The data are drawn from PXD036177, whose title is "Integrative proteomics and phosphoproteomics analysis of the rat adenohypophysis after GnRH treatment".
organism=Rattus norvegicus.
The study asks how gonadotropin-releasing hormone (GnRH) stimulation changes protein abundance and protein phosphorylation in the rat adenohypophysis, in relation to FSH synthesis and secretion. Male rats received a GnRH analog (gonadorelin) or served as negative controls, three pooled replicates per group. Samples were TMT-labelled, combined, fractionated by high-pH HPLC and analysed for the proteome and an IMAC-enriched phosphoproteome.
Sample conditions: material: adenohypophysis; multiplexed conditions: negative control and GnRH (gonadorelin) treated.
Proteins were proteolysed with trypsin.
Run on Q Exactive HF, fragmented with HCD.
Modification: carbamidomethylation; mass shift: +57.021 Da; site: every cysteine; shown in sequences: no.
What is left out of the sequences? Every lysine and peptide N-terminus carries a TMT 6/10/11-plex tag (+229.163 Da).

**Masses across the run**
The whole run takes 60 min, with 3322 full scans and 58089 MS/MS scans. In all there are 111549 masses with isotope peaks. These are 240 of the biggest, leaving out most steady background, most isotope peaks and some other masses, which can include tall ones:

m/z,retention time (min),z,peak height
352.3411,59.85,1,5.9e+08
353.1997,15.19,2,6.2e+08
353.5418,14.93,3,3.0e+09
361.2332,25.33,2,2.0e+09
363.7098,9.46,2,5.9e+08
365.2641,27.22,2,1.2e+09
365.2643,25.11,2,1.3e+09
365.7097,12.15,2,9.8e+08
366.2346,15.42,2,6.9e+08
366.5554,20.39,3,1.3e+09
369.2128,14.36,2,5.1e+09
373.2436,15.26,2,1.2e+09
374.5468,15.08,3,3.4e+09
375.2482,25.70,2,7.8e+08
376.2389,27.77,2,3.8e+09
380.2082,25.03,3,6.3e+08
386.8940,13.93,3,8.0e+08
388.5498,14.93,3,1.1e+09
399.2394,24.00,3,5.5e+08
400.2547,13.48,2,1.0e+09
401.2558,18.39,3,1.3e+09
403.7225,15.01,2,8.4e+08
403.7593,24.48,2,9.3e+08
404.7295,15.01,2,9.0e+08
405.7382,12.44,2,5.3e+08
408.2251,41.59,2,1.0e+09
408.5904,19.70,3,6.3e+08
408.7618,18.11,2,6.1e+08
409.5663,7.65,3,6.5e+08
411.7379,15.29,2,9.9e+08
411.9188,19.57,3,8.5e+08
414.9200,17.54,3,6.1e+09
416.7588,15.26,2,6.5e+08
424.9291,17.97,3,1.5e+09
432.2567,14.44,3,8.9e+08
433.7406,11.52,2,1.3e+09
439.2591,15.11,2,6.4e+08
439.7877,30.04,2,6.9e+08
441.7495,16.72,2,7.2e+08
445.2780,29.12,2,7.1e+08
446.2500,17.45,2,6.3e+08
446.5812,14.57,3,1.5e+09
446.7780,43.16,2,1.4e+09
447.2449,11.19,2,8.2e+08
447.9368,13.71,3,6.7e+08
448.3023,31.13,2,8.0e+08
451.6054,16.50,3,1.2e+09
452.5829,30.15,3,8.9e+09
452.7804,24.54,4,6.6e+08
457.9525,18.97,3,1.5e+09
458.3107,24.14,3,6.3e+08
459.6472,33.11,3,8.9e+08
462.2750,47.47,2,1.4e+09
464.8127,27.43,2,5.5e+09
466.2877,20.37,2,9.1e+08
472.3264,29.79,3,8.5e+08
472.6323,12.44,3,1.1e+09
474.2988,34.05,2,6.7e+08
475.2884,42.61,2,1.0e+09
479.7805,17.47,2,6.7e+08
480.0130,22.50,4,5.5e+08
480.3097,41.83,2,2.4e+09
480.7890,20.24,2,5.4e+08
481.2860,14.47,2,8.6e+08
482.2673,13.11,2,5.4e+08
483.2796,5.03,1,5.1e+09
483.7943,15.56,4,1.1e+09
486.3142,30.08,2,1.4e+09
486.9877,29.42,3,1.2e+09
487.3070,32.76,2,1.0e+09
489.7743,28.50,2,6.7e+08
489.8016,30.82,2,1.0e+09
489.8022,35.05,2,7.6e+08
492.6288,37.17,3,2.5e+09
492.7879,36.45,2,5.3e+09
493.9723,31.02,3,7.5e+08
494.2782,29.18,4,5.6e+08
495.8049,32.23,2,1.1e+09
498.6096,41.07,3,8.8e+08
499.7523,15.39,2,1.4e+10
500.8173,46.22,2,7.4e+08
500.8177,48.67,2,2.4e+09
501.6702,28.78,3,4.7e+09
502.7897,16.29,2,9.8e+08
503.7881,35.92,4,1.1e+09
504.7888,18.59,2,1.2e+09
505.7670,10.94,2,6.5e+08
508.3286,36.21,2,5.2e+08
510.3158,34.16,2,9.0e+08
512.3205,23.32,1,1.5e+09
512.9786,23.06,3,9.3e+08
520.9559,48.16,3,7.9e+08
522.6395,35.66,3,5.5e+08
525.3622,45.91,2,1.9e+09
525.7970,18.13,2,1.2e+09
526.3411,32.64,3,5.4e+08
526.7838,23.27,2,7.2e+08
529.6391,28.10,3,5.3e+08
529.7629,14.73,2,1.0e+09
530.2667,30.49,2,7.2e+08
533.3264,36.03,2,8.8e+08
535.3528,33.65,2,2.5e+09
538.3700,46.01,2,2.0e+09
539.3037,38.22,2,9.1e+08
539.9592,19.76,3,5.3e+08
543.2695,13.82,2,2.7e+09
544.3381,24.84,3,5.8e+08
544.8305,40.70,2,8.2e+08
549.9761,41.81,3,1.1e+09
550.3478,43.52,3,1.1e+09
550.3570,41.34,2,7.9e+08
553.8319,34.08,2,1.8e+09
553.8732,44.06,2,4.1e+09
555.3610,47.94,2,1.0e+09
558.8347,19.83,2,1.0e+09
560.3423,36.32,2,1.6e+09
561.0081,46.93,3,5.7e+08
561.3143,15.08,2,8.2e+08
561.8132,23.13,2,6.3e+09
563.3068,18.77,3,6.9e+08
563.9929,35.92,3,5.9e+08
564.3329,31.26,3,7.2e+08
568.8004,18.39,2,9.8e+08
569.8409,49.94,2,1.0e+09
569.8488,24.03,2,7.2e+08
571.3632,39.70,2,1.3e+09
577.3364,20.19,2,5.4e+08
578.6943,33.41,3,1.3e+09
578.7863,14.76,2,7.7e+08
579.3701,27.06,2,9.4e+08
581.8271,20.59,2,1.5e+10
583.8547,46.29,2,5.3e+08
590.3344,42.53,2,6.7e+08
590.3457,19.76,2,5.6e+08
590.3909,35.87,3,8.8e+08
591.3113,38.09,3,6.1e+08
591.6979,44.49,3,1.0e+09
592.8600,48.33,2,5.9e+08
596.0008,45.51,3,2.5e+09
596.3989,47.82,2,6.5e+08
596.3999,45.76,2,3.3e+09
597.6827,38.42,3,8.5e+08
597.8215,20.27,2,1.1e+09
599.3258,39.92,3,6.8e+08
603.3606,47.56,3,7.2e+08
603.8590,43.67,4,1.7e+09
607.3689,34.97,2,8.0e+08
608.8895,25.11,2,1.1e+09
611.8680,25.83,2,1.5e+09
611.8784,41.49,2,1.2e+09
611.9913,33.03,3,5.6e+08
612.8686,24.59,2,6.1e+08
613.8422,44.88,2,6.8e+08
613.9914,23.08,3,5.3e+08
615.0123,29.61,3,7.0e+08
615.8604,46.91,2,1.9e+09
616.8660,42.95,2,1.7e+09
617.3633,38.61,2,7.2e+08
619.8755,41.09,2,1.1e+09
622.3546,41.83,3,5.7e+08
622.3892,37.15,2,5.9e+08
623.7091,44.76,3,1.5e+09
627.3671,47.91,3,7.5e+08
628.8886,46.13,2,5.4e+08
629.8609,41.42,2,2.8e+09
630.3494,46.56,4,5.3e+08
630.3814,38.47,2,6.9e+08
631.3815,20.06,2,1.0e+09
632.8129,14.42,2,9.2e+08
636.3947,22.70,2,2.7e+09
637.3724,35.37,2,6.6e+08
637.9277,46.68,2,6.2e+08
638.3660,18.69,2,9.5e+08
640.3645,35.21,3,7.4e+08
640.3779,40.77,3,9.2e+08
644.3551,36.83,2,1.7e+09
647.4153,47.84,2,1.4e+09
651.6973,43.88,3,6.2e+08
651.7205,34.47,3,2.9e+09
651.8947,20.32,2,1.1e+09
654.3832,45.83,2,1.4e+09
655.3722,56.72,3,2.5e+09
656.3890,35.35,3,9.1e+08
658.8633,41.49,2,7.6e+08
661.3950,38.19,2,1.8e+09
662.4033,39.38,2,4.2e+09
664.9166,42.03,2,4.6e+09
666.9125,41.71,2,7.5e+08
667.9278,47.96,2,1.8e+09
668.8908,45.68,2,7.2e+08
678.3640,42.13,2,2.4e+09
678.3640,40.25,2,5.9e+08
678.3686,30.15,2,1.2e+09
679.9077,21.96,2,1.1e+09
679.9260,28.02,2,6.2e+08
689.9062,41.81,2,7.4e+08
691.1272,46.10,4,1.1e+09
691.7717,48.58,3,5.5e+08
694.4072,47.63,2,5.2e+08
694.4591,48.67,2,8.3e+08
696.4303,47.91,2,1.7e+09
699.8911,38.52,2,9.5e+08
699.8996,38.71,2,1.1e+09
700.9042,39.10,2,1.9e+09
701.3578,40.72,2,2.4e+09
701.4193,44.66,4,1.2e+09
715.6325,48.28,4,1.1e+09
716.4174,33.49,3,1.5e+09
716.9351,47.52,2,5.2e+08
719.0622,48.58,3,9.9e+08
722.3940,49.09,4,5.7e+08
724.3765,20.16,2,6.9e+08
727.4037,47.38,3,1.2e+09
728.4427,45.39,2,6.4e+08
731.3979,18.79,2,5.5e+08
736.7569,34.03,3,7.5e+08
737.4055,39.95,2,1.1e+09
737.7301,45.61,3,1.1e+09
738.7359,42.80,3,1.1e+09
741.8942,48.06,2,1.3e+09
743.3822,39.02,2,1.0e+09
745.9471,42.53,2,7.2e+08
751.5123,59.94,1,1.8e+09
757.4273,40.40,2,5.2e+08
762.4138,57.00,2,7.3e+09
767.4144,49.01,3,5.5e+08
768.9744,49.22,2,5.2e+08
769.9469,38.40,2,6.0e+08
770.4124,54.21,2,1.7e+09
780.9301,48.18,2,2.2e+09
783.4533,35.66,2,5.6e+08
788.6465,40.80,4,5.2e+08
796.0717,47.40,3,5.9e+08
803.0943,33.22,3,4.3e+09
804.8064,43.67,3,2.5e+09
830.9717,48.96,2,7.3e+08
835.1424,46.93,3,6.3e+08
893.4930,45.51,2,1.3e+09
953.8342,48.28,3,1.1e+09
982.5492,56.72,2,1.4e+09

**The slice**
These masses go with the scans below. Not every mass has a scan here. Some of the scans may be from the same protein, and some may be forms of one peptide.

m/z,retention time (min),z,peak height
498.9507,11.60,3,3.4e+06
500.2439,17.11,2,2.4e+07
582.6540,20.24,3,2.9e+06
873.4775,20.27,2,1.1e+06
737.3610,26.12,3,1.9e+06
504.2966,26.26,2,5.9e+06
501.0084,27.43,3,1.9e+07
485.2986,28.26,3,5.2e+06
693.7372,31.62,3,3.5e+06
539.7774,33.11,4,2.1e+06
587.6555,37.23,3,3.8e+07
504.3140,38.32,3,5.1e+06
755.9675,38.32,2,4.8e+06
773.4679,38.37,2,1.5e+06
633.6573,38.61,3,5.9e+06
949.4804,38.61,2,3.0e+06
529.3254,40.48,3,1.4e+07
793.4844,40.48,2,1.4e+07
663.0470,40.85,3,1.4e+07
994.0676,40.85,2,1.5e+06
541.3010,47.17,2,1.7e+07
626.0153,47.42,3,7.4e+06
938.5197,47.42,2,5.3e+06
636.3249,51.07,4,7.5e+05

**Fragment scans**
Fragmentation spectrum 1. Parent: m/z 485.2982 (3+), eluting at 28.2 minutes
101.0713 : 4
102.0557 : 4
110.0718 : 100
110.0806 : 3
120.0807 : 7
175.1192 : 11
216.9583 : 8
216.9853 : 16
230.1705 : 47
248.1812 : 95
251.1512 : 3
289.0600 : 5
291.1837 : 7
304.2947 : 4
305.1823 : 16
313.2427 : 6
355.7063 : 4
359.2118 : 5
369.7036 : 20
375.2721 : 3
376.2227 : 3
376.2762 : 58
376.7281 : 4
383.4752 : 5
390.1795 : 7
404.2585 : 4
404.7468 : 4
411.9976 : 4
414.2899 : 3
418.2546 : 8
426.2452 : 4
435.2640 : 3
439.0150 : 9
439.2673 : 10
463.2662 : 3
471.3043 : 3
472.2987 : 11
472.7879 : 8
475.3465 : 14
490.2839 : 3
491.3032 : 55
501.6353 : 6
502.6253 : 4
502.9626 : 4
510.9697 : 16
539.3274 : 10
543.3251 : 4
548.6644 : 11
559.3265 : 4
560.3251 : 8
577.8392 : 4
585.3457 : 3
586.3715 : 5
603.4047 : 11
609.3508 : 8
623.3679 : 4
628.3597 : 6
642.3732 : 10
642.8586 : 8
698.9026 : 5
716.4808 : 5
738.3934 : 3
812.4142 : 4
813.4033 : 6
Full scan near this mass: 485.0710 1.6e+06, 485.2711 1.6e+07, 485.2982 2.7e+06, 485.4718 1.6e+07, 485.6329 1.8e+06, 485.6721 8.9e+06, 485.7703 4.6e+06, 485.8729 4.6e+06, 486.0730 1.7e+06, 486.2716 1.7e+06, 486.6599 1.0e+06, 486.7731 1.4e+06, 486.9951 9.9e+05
Ions assigned:
376.2762	y1
475.3465	y2
603.4047	y3
716.4808	y4
359.2118	b1
472.2987	b2
609.3508	b3
305.1823	b3(2+)
738.3934	b4
369.7036	b4(2+)
426.2452	b5(2+)
490.2839	b6(2+)
586.3715	y3-NH3
539.3274	y7-H2O(2+)
101.0713	Q immonium
102.0557	E immonium
110.0718	H immonium
230.1705	whole tag
Sequence: EIHELQVK [99%]
From: Progesterone immunomodulatory binding factor 1 (Pibf1, D3ZU21)

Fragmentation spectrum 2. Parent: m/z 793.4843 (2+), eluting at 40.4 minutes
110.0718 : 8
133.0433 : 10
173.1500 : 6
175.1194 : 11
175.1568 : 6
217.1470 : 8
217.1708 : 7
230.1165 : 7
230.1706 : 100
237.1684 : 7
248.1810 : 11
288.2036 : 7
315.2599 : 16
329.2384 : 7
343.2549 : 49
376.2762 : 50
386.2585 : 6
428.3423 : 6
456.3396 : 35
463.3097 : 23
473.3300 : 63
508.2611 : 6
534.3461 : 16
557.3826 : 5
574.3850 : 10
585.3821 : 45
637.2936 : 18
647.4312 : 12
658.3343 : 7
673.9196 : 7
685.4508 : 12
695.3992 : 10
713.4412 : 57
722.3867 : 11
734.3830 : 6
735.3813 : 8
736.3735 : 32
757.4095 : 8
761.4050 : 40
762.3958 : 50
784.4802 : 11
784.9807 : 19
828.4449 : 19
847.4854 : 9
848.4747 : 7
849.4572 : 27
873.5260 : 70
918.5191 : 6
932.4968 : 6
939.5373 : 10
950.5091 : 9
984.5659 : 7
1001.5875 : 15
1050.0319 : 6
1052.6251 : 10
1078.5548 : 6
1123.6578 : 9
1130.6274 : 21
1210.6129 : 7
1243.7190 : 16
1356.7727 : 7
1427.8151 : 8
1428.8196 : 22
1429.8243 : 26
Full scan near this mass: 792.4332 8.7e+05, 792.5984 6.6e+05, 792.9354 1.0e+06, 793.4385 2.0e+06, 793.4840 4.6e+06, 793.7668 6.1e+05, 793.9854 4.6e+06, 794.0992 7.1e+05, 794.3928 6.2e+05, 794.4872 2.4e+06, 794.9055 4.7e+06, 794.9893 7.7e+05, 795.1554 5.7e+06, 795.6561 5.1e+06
Ions assigned:
376.2762	y1
463.3097	y2
534.3461	y3
647.4312	y4
873.5260	y6
1001.5875	y7
1130.6274	y8
1243.7190	y9
343.2549	b1
456.3396	b2
585.3821	b3
713.4412	b4
939.5373	b6
1052.6251	b7
1123.6578	b8
984.5659	y7-NH3
315.2599	a1
428.3423	a2
557.3826	a3
685.4508	a4
784.4802	p-H2O(2+)
230.1706	whole tag
784.9807	p-H2O(2+) M+1
Sequence: LIEQPELASK [99%]
From: Dihydrofolate reductase (Dhfr, Q920D2)

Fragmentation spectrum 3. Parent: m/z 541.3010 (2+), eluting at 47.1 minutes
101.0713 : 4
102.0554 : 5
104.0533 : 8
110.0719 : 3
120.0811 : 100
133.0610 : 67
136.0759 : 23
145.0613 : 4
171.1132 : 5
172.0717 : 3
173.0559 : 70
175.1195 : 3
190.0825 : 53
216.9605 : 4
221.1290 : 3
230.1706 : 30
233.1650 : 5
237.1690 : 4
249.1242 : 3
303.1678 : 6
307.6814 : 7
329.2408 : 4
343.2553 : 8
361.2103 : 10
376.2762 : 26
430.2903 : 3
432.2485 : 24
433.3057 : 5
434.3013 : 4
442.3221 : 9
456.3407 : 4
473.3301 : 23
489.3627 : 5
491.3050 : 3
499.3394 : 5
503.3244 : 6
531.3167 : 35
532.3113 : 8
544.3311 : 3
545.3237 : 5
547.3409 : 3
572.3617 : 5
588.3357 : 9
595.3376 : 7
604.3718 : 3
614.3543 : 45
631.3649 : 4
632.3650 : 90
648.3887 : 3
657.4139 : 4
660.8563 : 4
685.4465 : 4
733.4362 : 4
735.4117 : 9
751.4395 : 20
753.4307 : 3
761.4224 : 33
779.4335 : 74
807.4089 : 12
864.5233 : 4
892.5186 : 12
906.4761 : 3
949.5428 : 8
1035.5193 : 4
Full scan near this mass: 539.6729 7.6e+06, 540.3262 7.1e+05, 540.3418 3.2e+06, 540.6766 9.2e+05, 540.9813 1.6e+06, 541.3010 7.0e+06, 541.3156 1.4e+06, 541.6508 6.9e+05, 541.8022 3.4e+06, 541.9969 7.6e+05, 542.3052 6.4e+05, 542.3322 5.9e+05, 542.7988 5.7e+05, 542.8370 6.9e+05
Ions assigned:
133.0610	y1
190.0825	y2
303.1678	y3
361.2103	b1
432.2485	b2
531.3167	b3
632.3650	b4
779.4335	b5
892.5186	b6
949.5428	b7
172.0717	y2-H2O
173.0559	y2-NH3
614.3543	b4-H2O
761.4224	b5-H2O
503.3244	a3
604.3718	a4
751.4395	a5
864.5233	a6
171.1132	internal AV
221.1290	internal TF-CO
249.1242	internal TF
104.0533	M immonium
120.0811	F immonium
230.1706	whole tag
Sequence: MAVTFIGN [99%]
From: Tubulin beta-5 chain (Tubb5, P69897)

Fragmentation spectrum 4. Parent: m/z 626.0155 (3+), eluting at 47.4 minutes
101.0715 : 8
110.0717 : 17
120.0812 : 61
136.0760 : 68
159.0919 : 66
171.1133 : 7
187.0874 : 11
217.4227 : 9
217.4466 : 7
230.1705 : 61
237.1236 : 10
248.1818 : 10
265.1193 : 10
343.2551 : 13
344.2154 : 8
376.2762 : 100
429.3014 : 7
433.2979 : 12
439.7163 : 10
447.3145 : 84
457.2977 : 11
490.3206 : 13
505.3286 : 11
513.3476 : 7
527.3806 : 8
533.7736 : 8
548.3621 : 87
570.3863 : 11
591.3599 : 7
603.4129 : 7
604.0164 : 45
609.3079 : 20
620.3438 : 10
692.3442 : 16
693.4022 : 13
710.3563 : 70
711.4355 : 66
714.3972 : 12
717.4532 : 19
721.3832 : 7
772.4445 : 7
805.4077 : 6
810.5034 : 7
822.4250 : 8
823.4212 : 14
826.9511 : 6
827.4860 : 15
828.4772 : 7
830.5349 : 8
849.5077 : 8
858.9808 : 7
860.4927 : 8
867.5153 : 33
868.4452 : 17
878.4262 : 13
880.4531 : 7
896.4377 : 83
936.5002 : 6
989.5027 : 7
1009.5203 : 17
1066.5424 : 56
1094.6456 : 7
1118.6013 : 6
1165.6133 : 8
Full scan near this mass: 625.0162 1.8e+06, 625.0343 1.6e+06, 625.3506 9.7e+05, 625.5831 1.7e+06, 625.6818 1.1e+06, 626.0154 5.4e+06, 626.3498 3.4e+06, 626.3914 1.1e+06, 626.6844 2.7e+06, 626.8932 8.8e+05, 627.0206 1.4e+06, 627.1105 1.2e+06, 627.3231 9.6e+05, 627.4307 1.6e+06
Ions assigned:
376.2762	y1
447.3145	y2
548.3621	y3
867.5153	y6
609.3079	b3
710.3563	b4
896.4377	b5
1009.5203	b6
1066.5424	b7
1165.6133	b8
429.3014	y2-H2O
849.5077	y6-H2O
692.3442	b4-H2O
878.4262	b5-H2O
868.4452	a5
620.3438	p-NH3(3+)
171.1133	internal IG
237.1236	internal YT-CO
265.1193	internal YT
136.0760	Y immonium
159.0919	W immonium
230.1705	whole tag
Sequence: SYETWIGVYTAK [99%]
From: Mammalian ependymin-related protein 1 (Epdr1, Q5XII0)

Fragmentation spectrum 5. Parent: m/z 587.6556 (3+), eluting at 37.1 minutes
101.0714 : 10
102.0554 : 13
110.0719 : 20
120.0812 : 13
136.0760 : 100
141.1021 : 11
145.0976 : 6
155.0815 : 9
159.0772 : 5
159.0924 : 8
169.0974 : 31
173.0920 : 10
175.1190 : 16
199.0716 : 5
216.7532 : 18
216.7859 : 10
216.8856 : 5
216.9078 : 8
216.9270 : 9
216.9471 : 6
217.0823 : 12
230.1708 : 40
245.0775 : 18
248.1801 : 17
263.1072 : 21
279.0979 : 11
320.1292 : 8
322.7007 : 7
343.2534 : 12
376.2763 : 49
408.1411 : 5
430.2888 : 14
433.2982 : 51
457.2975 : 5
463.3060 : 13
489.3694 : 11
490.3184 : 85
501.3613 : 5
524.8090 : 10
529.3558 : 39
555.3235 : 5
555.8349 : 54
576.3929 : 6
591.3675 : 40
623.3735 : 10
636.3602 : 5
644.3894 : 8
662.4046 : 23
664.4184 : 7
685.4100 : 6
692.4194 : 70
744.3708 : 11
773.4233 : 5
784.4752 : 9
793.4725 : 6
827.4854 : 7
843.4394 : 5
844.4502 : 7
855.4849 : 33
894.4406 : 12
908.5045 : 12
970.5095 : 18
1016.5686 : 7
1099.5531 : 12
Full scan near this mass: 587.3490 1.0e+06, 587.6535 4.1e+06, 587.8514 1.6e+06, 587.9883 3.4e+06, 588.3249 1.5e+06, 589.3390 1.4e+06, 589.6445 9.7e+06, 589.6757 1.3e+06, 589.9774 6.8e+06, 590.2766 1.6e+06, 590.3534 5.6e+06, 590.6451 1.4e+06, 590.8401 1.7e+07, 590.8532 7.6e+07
Ions assigned:
376.2763	y1
433.2982	y2
490.3184	y3
591.3675	y4
662.4046	y5
343.2534	b1
430.2888	b2
529.3558	b3
692.4194	b4
855.4849	b5
970.5095	b6
1099.5531	b7
644.3894	y5-H2O
322.7007	y5-H2O(2+)
501.3613	a3
827.4854	a5
145.0976	internal AT-CO
155.0815	internal AT-H2O
159.0772	internal TG
173.0920	internal AT
217.0823	internal N[Deamidated]E-CO
245.0775	internal N[Deamidated]E
279.0979	internal YN[Deamidated]
408.1411	internal YN[Deamidated]E
102.0554	E immonium
136.0760	Y immonium
230.1708	whole tag
Sequence: ISVYYN[Deamidated]EATGGK [99%]
From: Tubulin beta-5 chain (Tubb5, P69897)

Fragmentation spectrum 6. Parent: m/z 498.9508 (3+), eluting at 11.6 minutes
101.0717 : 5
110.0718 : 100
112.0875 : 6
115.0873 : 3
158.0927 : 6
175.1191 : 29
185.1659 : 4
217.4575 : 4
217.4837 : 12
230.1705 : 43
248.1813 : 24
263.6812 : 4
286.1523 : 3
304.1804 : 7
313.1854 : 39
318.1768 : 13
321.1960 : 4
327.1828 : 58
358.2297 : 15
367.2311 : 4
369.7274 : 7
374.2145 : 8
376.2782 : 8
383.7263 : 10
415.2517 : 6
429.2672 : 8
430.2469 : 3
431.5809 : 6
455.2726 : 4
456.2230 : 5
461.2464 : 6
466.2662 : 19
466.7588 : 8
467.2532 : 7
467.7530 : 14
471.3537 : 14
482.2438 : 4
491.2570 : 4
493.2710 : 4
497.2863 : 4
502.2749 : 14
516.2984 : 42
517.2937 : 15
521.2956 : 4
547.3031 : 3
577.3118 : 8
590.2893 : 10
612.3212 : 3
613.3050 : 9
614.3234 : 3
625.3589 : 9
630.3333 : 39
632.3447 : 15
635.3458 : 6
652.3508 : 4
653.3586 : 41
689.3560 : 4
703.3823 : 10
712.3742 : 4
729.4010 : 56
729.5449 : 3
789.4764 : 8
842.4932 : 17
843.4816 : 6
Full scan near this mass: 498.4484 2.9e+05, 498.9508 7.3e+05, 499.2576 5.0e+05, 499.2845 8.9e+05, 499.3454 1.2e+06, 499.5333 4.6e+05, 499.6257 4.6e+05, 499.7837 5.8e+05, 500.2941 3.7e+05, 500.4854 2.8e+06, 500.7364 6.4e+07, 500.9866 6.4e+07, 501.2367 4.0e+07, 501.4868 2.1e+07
Ions assigned:
175.1191	y1
374.2145	y3
502.2749	y4
630.3333	y5
729.4010	y6
842.4932	y7
358.2297	b1
429.2672	b2
516.2984	b3
653.3586	b4
327.1828	b4(2+)
383.7263	b5(2+)
497.2863	b7(2+)
158.0927	y1-NH3
286.1523	y2-NH3
613.3050	y5-NH3
712.3742	y6-NH3
635.3458	b4-H2O
318.1768	b4-H2O(2+)
652.3508	b10-NH3(2+)
625.3589	a4
493.2710	p-NH3(3+)
456.2230	internal QQAQ
101.0717	Q immonium
110.0718	H immonium
112.0875	R-NH3 immonium
230.1705	whole tag
Sequence: QASHIVQQAQR [99%]
From: Pleckstrin homology-like domain, family B, member 2 (Phldb2, D4A779)

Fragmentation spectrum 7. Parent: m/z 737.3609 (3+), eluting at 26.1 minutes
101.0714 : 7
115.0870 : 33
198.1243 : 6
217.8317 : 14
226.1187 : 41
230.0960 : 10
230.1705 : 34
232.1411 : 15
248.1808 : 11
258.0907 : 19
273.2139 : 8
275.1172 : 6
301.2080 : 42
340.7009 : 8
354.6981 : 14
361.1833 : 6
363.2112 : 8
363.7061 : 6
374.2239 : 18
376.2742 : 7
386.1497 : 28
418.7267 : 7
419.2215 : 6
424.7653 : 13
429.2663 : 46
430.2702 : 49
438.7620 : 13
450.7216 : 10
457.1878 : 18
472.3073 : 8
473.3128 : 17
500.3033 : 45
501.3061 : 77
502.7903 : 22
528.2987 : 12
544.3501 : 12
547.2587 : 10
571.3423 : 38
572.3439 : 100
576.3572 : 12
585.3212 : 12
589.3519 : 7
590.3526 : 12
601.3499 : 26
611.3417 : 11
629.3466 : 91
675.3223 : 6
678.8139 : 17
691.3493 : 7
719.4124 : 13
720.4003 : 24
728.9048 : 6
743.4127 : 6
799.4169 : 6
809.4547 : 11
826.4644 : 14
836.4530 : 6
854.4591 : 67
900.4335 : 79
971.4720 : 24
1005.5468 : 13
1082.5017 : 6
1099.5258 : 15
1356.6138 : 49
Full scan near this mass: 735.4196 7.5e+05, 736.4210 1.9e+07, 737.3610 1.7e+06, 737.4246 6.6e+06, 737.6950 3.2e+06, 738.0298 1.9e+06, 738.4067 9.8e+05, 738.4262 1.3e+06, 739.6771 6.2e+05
Ions assigned:
232.1411	y2
361.1833	y3
547.2587	y4
675.3223	y5
900.4335	y7
450.7216	y7(2+)
971.4720	y8
1099.5258	y9
1356.6138	y11
678.8139	y11(2+)
374.2239	b2
528.2987	b4
629.3466	b5
854.4591	b7
1082.5017	y9-NH3
611.3417	b5-H2O
836.4530	b7-H2O
500.3033	a4
601.3499	a5
826.4644	a7
386.1497	internal QPC
457.1878	internal PCQA
101.0714	Q immonium
230.1705	whole tag
Sequence: GSPGTPQPCQAPQQWEGR [99%]
From: Mammalian ependymin-related protein 1 (Epdr1, Q5XII0)

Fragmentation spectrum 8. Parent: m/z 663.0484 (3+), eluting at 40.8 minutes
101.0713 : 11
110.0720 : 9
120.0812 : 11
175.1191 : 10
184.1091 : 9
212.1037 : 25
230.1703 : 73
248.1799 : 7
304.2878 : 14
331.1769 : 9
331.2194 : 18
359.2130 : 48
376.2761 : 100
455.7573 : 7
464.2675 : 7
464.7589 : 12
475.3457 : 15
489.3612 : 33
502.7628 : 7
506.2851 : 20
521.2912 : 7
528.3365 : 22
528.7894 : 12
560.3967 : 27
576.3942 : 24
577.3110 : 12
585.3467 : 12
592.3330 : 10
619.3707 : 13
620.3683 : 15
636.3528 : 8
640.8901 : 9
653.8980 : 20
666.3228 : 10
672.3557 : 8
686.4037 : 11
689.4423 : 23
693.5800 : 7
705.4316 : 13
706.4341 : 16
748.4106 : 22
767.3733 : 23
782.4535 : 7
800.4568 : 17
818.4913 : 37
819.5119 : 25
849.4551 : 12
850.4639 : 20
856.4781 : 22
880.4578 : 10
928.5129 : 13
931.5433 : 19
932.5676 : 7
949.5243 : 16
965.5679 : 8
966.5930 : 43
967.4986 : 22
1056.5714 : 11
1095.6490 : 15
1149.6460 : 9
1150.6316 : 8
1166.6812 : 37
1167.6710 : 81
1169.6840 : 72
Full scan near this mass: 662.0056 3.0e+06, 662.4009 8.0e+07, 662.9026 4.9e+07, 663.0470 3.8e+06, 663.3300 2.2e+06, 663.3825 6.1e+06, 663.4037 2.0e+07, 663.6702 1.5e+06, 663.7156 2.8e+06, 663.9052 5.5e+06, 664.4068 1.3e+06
Ions assigned:
376.2761	y1
489.3612	y2
560.3967	y3
689.4423	y4
818.4913	y5
528.3365	b3
585.3467	b4
686.4037	b5
800.4568	b6
928.5129	b7
1056.5714	b8
1169.6840	y8-H2O
101.0713	Q immonium
230.1703	whole tag
Sequence: GLQGTNQQLEEALK [99%]
From: Guanosine-3',5'-bis(diphosphate) 3'-pyrophosphohydrolase MESH1 (Hddc3, A0A8I5ZQC5)
Apparently also in the isolation window: EFLETVK [z=2] - y2 475.3457, b2 506.2851, y3 576.3942, b3 619.3707, b4 748.4106, b5 849.4551

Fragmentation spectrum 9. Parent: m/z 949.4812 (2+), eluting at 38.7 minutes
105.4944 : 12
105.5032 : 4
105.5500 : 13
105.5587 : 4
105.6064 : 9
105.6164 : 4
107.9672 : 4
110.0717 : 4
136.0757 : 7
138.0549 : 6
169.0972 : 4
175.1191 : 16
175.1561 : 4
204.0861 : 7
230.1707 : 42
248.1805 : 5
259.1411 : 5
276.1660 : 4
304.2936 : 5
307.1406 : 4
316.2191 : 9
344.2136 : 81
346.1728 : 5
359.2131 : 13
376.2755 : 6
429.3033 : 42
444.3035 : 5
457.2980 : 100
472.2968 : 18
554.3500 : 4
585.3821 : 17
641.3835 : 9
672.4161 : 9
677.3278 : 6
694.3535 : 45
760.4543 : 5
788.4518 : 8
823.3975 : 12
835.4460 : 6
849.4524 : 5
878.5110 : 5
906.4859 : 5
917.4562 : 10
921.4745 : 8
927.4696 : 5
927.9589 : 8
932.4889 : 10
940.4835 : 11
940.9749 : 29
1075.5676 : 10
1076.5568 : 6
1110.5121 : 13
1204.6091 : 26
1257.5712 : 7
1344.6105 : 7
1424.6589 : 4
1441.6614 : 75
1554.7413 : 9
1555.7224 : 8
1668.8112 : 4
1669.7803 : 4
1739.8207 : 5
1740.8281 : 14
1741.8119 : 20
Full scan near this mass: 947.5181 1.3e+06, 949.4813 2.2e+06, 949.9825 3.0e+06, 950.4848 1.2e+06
Ions assigned:
175.1191	y1
276.1660	y2
694.3535	y6
823.3975	y7
1110.5121	y10
1257.5712	y11
1344.6105	y12
1441.6614	y13
1554.7413	y14
344.2136	b1
457.2980	b2
554.3500	b3
641.3835	b4
788.4518	b5
1075.5676	b8
1204.6091	b9
259.1411	y2-NH3
346.1728	y3-NH3
677.3278	y6-NH3
316.2191	a1
429.3033	a2
760.4543	a5
940.4835	p-H2O(2+)
940.9749	p-NH3(2+)
169.0972	internal PA
136.0757	Y immonium
230.1707	whole tag
Sequence: NLPSFGTEEPAYSTR [99%]
From: Histone acetyltransferase KAT7 (Kat7, Q810T5)

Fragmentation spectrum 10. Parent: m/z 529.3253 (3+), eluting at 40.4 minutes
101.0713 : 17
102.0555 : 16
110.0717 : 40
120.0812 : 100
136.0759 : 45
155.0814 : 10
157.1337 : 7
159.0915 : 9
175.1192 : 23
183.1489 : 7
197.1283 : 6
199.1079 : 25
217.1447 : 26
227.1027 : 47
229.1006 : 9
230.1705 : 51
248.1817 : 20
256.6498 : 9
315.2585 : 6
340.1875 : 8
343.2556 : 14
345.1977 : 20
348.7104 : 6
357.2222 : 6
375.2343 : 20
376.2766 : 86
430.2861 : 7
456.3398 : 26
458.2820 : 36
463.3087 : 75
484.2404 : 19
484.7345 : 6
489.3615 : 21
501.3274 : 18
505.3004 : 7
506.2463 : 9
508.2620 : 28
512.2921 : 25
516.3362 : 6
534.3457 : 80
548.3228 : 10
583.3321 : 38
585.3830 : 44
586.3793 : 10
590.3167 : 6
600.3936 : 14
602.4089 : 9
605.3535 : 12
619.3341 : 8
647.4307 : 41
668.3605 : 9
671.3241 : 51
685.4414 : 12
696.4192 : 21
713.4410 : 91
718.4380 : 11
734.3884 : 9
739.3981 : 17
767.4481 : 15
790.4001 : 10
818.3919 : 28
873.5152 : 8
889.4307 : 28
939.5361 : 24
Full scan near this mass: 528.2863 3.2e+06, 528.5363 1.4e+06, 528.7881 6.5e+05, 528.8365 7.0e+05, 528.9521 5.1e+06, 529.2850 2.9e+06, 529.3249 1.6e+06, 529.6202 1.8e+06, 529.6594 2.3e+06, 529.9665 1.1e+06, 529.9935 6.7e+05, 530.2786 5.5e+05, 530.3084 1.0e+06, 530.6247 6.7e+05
The same neutral mass as scan 2, in a different charge state and at about the same time. The peaks in common include scan 2's b2, b3, b4, b6, y1, y2, y3 and y4.
Ions assigned:
376.2766	y1
463.3087	y2
534.3457	y3
647.4307	y4
343.2556	b1
456.3398	b2
585.3830	b3
713.4410	b4
939.5361	b6
516.3362	y3-H2O
696.4192	b4-NH3
315.2585	a1
685.4414	a4
340.1875	internal PEL
101.0713	Q immonium
102.0555	E immonium
230.1705	whole tag
Sequence: LIEQPELASK [99%]
From: Dihydrofolate reductase (Dhfr, Q920D2)

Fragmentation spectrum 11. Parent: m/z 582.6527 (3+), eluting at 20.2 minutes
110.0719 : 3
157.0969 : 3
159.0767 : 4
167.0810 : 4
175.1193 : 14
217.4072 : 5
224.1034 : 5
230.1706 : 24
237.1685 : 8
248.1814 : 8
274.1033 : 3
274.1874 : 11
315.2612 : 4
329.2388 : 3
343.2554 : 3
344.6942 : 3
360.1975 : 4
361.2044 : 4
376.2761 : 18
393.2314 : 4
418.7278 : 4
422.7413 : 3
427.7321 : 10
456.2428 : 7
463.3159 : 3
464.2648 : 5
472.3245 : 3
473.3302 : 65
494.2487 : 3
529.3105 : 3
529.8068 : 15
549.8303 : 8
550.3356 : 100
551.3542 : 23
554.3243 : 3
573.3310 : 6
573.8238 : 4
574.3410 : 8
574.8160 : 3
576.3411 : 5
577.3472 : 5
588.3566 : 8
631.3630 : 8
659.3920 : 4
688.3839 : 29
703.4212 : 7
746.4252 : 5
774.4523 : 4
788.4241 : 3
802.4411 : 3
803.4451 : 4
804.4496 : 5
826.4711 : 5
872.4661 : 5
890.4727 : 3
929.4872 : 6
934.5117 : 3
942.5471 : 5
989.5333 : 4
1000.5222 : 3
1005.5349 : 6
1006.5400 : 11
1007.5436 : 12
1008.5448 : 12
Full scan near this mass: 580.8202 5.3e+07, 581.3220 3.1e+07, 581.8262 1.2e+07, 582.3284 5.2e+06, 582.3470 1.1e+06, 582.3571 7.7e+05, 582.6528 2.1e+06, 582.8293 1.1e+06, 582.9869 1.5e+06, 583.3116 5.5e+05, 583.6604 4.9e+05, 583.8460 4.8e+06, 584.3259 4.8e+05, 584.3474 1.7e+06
Ions assigned:
376.2761	y1
473.3302	y2
237.1685	y2(2+)
588.3566	y3
659.3920	y4
746.4252	y5
329.2388	b1
574.3410	b4
631.3630	b5
688.3839	b6
872.4661	b8
929.4872	b9
1000.5222	b10
274.1033	internal SAD
230.1706	whole tag
Sequence: VSGTGGPSGASADPK [99%]
From: Calsyntenin-3 (Clstn3, Q8R553)

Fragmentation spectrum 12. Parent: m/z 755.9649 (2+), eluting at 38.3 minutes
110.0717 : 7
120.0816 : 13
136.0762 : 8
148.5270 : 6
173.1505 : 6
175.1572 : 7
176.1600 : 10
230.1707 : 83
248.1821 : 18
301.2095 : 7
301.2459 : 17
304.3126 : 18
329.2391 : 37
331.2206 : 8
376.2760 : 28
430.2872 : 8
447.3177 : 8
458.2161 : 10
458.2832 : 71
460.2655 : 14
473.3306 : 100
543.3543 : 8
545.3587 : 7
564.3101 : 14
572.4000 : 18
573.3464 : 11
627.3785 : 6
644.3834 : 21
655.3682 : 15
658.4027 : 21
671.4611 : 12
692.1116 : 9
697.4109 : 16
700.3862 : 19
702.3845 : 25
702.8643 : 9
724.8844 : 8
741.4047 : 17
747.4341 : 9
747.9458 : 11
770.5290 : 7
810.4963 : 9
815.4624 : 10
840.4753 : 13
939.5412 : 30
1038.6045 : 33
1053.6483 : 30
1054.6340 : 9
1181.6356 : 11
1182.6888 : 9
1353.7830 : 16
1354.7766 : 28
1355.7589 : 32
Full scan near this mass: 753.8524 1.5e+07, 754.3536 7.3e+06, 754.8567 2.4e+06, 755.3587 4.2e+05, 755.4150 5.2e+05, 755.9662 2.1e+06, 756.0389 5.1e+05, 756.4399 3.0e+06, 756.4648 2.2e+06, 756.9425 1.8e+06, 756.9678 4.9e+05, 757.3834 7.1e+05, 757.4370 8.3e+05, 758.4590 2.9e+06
Ions assigned:
376.2760	y1
473.3306	y2
572.4000	y3
671.4611	y4
770.5290	y5
1053.6483	y8
1182.6888	y9
329.2391	b1
458.2832	b2
741.4047	b5
840.4753	b6
939.5412	b7
1038.6045	b8
301.2459	a1
430.2872	a2
230.1707	whole tag
Sequence: VEPGEVVVPK [99%]
From: Poly [ADP-ribose] polymerase 1 (Parp1, P27008)
Apparently also in the isolation window: TEIELSYAK [z=2] - b3 573.3464, y4 697.4109, b4 702.3845, y5 810.4963

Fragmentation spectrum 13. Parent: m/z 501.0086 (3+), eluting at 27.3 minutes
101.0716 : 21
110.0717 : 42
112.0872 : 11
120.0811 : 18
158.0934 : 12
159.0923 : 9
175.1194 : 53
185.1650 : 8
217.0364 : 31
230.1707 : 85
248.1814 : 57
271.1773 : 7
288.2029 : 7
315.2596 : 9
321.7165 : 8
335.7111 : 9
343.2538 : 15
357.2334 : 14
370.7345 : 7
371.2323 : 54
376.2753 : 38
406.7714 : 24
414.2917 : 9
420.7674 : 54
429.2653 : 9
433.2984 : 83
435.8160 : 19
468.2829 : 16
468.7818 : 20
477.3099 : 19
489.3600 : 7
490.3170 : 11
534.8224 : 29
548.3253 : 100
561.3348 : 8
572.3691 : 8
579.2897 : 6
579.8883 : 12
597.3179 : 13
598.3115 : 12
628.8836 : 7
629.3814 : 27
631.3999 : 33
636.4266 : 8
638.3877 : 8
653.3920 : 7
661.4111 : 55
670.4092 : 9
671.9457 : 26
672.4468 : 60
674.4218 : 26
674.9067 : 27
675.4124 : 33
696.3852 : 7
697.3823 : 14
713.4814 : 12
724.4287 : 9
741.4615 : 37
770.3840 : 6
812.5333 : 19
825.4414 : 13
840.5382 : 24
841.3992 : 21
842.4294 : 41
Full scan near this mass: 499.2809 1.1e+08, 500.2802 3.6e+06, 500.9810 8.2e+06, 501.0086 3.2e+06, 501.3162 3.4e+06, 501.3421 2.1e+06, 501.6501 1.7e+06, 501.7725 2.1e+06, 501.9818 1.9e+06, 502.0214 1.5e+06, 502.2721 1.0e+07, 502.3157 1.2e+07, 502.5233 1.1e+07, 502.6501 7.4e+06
Ions assigned:
376.2753	y1
631.3999	y4
579.8883	y7(2+)
343.2538	b1
414.2917	b2
435.8160	b4(2+)
315.2596	a1
230.1707	whole tag
Sequence: LAVKPGTK [90%]
From: Poly [ADP-ribose] polymerase 1 (Parp1, P27008)

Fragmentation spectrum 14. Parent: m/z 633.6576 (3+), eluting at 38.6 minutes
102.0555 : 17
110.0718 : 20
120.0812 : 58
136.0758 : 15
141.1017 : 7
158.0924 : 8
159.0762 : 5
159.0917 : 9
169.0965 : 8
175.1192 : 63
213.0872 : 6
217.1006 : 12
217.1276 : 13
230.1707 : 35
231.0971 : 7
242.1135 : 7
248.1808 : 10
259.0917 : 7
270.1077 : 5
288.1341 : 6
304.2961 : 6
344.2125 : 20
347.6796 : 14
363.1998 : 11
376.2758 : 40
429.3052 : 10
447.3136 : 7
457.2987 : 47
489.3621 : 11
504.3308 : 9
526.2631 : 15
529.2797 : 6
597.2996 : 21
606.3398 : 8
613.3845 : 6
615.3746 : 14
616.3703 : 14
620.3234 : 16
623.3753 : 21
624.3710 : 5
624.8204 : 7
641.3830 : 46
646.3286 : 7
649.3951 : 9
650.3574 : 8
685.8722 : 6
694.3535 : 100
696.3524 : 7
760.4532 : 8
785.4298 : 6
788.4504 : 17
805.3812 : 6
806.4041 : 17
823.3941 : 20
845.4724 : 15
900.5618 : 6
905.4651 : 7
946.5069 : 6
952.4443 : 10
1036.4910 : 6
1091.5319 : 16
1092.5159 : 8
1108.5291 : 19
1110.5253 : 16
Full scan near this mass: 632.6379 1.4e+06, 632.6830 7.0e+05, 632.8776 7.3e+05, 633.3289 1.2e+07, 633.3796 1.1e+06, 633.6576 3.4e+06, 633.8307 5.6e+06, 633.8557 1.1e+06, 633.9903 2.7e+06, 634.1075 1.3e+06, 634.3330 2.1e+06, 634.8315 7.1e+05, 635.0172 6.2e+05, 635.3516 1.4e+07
Ions assigned:
175.1192	y1
363.1998	y3
526.2631	y4
597.2996	y5
694.3535	y6
347.6796	y6(2+)
823.3941	y7
952.4443	y8
344.2125	b1
457.2987	b2
641.3830	b4
788.4504	b5
845.4724	b6
158.0924	y1-NH3
805.3812	y7-H2O
623.3753	b4-H2O
429.3052	a2
613.3845	a4
760.4532	a5
141.1017	internal PA-CO
159.0762	internal GT
169.0965	internal PA
213.0872	internal TE-H2O
231.0971	internal TE
259.0917	internal EE
102.0555	E immonium
120.0812	F immonium
136.0758	Y immonium
230.1707	whole tag
Sequence: NLPSFGTEEPAYSTR selected as M+1 [99%]
From: Histone acetyltransferase KAT7 (Kat7, Q810T5)

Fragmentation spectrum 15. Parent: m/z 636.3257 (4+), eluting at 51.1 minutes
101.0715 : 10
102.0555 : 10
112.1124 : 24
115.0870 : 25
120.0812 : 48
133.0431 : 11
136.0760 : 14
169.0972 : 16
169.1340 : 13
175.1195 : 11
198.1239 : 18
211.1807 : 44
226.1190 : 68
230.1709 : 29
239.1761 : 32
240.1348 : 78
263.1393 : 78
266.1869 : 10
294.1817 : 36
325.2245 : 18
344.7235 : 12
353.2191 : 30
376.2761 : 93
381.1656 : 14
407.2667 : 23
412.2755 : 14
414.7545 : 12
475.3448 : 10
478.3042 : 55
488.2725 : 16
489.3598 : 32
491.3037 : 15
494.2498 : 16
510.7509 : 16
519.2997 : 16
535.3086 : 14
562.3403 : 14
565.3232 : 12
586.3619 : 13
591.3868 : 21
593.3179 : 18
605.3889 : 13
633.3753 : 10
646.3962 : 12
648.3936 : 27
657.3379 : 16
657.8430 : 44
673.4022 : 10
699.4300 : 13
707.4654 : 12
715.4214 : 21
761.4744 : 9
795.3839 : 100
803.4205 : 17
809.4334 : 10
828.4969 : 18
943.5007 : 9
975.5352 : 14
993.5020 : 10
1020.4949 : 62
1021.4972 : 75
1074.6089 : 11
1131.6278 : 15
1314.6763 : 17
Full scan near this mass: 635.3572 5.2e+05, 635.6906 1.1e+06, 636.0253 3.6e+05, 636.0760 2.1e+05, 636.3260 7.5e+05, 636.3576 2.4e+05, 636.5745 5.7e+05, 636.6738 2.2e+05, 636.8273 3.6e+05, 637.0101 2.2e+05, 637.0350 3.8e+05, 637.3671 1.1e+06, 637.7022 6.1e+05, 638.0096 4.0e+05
Ions assigned:
376.2761	y1
586.3619	b3
699.4300	b4
943.5007	b6
101.0715	Q immonium
102.0555	E immonium
120.0812	F immonium
133.0431	C(cam) immonium
230.1709	whole tag
Sequence: WLGLDEACQLAQFEEM[Oxidation]K [60%] or SFALLFDDIDHNMCAADK selected as M+1 [20%]
More than one sequence is compatible with the scan.
From: Bis(5'-nucleosyl)-tetraphosphatase [asymmetrical] (Nudt2, Q6PEC0), if the peptide is right

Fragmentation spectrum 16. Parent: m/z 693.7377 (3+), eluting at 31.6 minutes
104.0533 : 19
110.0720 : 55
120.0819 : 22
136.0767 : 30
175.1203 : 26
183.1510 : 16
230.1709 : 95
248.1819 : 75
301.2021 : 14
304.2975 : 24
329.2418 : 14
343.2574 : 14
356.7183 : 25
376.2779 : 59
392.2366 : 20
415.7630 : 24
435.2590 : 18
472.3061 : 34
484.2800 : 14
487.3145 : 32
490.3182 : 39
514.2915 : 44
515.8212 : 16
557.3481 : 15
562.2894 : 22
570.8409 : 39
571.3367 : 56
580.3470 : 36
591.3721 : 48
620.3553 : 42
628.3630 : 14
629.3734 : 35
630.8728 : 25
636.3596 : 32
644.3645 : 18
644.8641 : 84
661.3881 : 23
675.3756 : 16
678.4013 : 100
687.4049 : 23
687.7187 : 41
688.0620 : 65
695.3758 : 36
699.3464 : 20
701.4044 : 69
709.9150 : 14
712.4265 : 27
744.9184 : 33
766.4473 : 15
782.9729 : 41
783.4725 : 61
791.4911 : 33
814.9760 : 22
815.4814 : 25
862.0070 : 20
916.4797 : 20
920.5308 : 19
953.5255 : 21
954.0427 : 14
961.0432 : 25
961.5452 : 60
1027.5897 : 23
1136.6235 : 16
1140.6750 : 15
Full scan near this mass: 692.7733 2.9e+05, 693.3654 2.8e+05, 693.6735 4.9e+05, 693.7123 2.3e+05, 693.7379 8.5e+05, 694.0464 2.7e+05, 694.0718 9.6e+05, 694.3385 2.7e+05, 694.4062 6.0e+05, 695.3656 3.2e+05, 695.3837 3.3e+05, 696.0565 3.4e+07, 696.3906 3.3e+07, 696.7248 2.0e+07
Ions assigned:
376.2779	y1
490.3182	y2
591.3721	y3
678.4013	y4
791.4911	y5
920.5308	y6
415.7630	b3(2+)
472.3061	b4(2+)
515.8212	b5(2+)
580.3470	b6(2+)
644.8641	b7(2+)
701.4044	b8(2+)
744.9184	b9(2+)
571.3367	b6-H2O(2+)
636.3596	b7-NH3(2+)
688.0620	p-NH3(3+)
230.1709	whole tag
Sequence: KNELSEELSTNK [99%]
From: Progesterone immunomodulatory binding factor 1 (Pibf1, D3ZU21)

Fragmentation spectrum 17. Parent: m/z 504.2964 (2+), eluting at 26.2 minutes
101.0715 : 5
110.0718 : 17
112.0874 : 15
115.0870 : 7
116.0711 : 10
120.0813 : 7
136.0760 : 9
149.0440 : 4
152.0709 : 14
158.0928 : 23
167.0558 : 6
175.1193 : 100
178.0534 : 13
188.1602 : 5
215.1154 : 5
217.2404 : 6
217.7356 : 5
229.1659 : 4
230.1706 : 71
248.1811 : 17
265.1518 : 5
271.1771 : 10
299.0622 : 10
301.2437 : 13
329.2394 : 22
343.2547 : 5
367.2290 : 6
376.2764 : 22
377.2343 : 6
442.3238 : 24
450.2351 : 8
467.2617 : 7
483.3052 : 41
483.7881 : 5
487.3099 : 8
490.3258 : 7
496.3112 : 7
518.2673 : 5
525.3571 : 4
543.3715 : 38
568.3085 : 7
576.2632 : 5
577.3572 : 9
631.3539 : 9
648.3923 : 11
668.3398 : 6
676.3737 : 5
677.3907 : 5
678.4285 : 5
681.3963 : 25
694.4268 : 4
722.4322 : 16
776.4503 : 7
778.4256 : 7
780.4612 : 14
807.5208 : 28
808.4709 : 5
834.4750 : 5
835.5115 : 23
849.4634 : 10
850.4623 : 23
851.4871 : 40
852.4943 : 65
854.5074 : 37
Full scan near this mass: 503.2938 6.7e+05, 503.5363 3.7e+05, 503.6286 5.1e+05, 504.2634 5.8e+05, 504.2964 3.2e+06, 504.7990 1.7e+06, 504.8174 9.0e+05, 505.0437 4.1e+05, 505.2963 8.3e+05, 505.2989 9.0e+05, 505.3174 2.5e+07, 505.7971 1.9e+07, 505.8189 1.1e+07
Ions assigned:
175.1193	y1
518.2673	y5
631.3539	y6
377.2343	b1
490.3258	b2
577.3572	b3
648.3923	b4
776.4503	b5
158.0928	y1-NH3
215.1154	y2-NH3
101.0715	Q immonium
112.0874	R-NH3 immonium
120.0813	F immonium
230.1706	whole tag
Sequence: FLSAQGR [90%] or FISAQGR [5%]
The sequence fits with Ile and with Leu.
From: Family with sequence similarity 83, member H (Fam83h, A0A0G2K8J4)

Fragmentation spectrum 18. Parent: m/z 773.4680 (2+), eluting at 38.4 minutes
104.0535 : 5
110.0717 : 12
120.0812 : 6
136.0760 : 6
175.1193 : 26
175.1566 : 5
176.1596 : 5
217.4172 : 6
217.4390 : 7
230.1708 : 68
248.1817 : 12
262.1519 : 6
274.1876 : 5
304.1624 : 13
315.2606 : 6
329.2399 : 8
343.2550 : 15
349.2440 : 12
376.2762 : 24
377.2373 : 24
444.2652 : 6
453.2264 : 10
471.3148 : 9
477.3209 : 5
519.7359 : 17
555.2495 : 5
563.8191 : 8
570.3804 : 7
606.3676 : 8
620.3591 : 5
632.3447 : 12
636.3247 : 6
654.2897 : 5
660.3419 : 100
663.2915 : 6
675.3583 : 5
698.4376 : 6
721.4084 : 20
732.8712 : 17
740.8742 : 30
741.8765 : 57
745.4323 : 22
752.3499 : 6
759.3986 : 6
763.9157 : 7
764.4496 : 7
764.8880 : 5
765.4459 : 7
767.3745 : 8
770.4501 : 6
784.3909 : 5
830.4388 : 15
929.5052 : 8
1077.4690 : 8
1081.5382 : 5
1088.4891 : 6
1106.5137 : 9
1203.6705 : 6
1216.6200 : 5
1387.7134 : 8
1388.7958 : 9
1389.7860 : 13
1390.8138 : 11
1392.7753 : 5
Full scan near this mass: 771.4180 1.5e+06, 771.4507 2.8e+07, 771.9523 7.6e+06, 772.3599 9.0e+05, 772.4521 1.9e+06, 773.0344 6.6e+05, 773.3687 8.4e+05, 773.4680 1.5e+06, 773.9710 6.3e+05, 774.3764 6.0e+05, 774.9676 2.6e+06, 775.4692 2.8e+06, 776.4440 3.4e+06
Ions assigned:
376.2762	y1
477.3209	y2
606.3676	y3
1203.6705	y8
343.2550	b1
471.3148	b2
570.3804	b3
698.4376	b4
315.2606	a1
764.4496	p-H2O(2+)
230.1708	whole tag
Sequence: LQVQLEETK [90%]
From: Progesterone immunomodulatory binding factor 1 (Pibf1, D3ZU21)

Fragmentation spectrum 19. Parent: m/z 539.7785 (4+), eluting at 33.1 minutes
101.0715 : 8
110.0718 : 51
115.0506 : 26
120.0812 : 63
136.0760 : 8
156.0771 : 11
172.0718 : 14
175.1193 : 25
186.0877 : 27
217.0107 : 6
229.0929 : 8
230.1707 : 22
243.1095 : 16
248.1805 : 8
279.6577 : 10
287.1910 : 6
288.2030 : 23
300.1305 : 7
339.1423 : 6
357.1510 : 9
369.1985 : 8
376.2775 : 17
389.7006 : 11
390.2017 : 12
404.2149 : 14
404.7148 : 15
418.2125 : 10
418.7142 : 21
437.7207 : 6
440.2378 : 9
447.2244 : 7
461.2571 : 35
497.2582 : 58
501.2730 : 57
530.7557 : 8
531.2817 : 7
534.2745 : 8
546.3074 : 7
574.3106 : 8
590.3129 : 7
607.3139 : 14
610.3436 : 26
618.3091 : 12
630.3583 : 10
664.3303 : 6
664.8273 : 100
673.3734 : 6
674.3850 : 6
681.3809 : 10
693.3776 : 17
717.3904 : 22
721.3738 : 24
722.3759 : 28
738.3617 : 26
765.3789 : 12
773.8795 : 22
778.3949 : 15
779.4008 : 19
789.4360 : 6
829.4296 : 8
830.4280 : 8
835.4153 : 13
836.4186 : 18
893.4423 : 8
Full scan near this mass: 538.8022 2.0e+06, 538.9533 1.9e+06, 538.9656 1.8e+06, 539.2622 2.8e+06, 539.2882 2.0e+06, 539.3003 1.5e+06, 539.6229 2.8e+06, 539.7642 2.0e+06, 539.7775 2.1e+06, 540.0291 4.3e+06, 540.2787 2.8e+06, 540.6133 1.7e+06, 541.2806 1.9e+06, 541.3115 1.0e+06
Ions assigned:
175.1193	y1
369.1985	y3
440.2378	y4
497.2582	y5
610.3436	y6
681.3809	y7
501.2730	b8(2+)
607.3139	b10(2+)
664.8273	b11(2+)
738.3617	b12(2+)
773.8795	b13(2+)
830.4280	b14(2+)
186.0877	internal GAG
447.2244	internal DFAL
110.0718	H immonium
120.0812	F immonium
230.1707	whole tag
Sequence: AGRPGFADPDDFALGAGHR [99%]
From: Family with sequence similarity 83, member H (Fam83h, A0A0G2K8J4)

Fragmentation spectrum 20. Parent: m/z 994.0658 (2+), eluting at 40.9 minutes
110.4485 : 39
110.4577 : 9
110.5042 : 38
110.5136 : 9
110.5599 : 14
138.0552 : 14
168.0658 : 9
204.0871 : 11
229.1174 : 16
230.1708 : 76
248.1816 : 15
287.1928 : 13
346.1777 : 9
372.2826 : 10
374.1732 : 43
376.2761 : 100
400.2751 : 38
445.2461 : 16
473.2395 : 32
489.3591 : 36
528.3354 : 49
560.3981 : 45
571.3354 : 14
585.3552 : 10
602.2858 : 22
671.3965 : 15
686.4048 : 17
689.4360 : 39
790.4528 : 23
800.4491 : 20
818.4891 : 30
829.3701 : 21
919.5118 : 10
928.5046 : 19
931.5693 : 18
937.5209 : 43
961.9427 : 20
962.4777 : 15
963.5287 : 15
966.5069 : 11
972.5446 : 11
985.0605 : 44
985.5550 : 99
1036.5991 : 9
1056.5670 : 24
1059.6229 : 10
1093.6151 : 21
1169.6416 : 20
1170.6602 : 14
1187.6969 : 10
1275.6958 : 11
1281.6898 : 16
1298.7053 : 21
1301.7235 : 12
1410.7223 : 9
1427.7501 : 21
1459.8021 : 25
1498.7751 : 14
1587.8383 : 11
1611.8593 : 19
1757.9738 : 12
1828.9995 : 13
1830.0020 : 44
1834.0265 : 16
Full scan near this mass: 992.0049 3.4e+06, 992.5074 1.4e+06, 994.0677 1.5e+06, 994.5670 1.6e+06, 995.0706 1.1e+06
The same neutral mass as scan 8, at another charge and at about the same time. Shared peaks include that scan's b6, b7, b8, y1, y2, y3, y4 and y5.
Ions assigned:
376.2761	y1
489.3591	y2
560.3981	y3
689.4360	y4
818.4891	y5
931.5693	y6
1059.6229	y7
1187.6969	y8
1301.7235	y9
1459.8021	y11
1587.8383	y12
287.1928	b1
400.2751	b2
528.3354	b3
585.3552	b4
686.4048	b5
800.4491	b6
928.5046	b7
1056.5670	b8
1169.6416	b9
1298.7053	b10
1427.7501	b11
1498.7751	b12
1611.8593	b13
1170.6602	y8-NH3
1410.7223	b11-NH3
372.2826	a2
985.0605	p-H2O(2+)
985.5550	p-NH3(2+)
230.1708	whole tag
Sequence: GLQGTNQQLEEALK [99%]
From: Guanosine-3',5'-bis(diphosphate) 3'-pyrophosphohydrolase MESH1 (Hddc3, A0A8I5ZQC5)

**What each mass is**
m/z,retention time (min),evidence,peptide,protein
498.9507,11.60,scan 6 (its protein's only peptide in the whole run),QASHIVQQAQR,Phldb2 (rests on one peptide)
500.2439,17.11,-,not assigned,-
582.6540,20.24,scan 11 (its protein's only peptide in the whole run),VSGTGGPSGASADPK,Clstn3 (rests on one peptide)
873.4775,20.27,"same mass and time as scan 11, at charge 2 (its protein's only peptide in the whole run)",VSGTGGPSGASADPK,Clstn3 (rests on one peptide)
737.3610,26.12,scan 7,GSPGTPQPCQAPQQWEGR,Epdr1
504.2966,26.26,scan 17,FLSAQGR,Fam83h
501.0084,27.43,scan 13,LAVKPGTK,Parp1
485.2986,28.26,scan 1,EIHELQVK,Pibf1
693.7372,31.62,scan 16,KNELSEELSTNK,Pibf1
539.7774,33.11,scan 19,AGRPGFADPDDFALGAGHR,Fam83h
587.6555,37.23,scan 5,ISVYYN[Deamidated]EATGGK,Tubb5
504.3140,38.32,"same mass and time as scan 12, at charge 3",VEPGEVVVPK,Parp1
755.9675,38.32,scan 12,VEPGEVVVPK,Parp1
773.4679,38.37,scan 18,LQVQLEETK,Pibf1
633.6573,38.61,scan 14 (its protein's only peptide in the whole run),NLPSFGTEEPAYSTR selected as M+1,Kat7 (rests on one peptide)
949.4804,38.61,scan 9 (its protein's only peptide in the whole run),NLPSFGTEEPAYSTR,Kat7 (rests on one peptide)
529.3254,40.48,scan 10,LIEQPELASK,Dhfr
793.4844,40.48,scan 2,LIEQPELASK,Dhfr
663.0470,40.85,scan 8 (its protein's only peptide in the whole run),GLQGTNQQLEEALK,Hddc3 (rests on one peptide)
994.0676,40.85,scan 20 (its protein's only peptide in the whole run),GLQGTNQQLEEALK,Hddc3 (rests on one peptide)
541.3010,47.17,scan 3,MAVTFIGN,Tubb5
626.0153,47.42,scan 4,SYETWIGVYTAK,Epdr1
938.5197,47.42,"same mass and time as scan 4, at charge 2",SYETWIGVYTAK,Epdr1
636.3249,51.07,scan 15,WLGLDEACQLAQFEEM[Oxidation]K (uncertain),"Nudt2, if the peptide is right"

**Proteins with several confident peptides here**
- Scans 1, 16 and 18: 3 peptides of Progesterone immunomodulatory binding factor 1 (Pibf1, D3ZU21). These scans cover residues 197-216 and 344-352 of its 757 residues.
- Scans 3 and 5: 2 peptides of Tubulin beta-5 chain (Tubb5, P69897). These scans cover residues 47-58 and 363-370 of its 444 residues.
- Scans 4 and 7: 2 peptides of Mammalian ependymin-related protein 1 (Epdr1, Q5XII0). These scans cover residues 34-51 and 159-170 of its 224 residues.
- Scans 12 and 13: 2 peptides of Poly [ADP-ribose] polymerase 1 (Parp1, P27008). These scans cover residues 488-497 and 655-662 of its 1014 residues.
- Scans 17 and 19: 2 peptides of Family with sequence similarity 83, member H (Fam83h, A0A0G2K8J4). These scans cover residues 696-714 and 1045-1051 of its 1428 residues.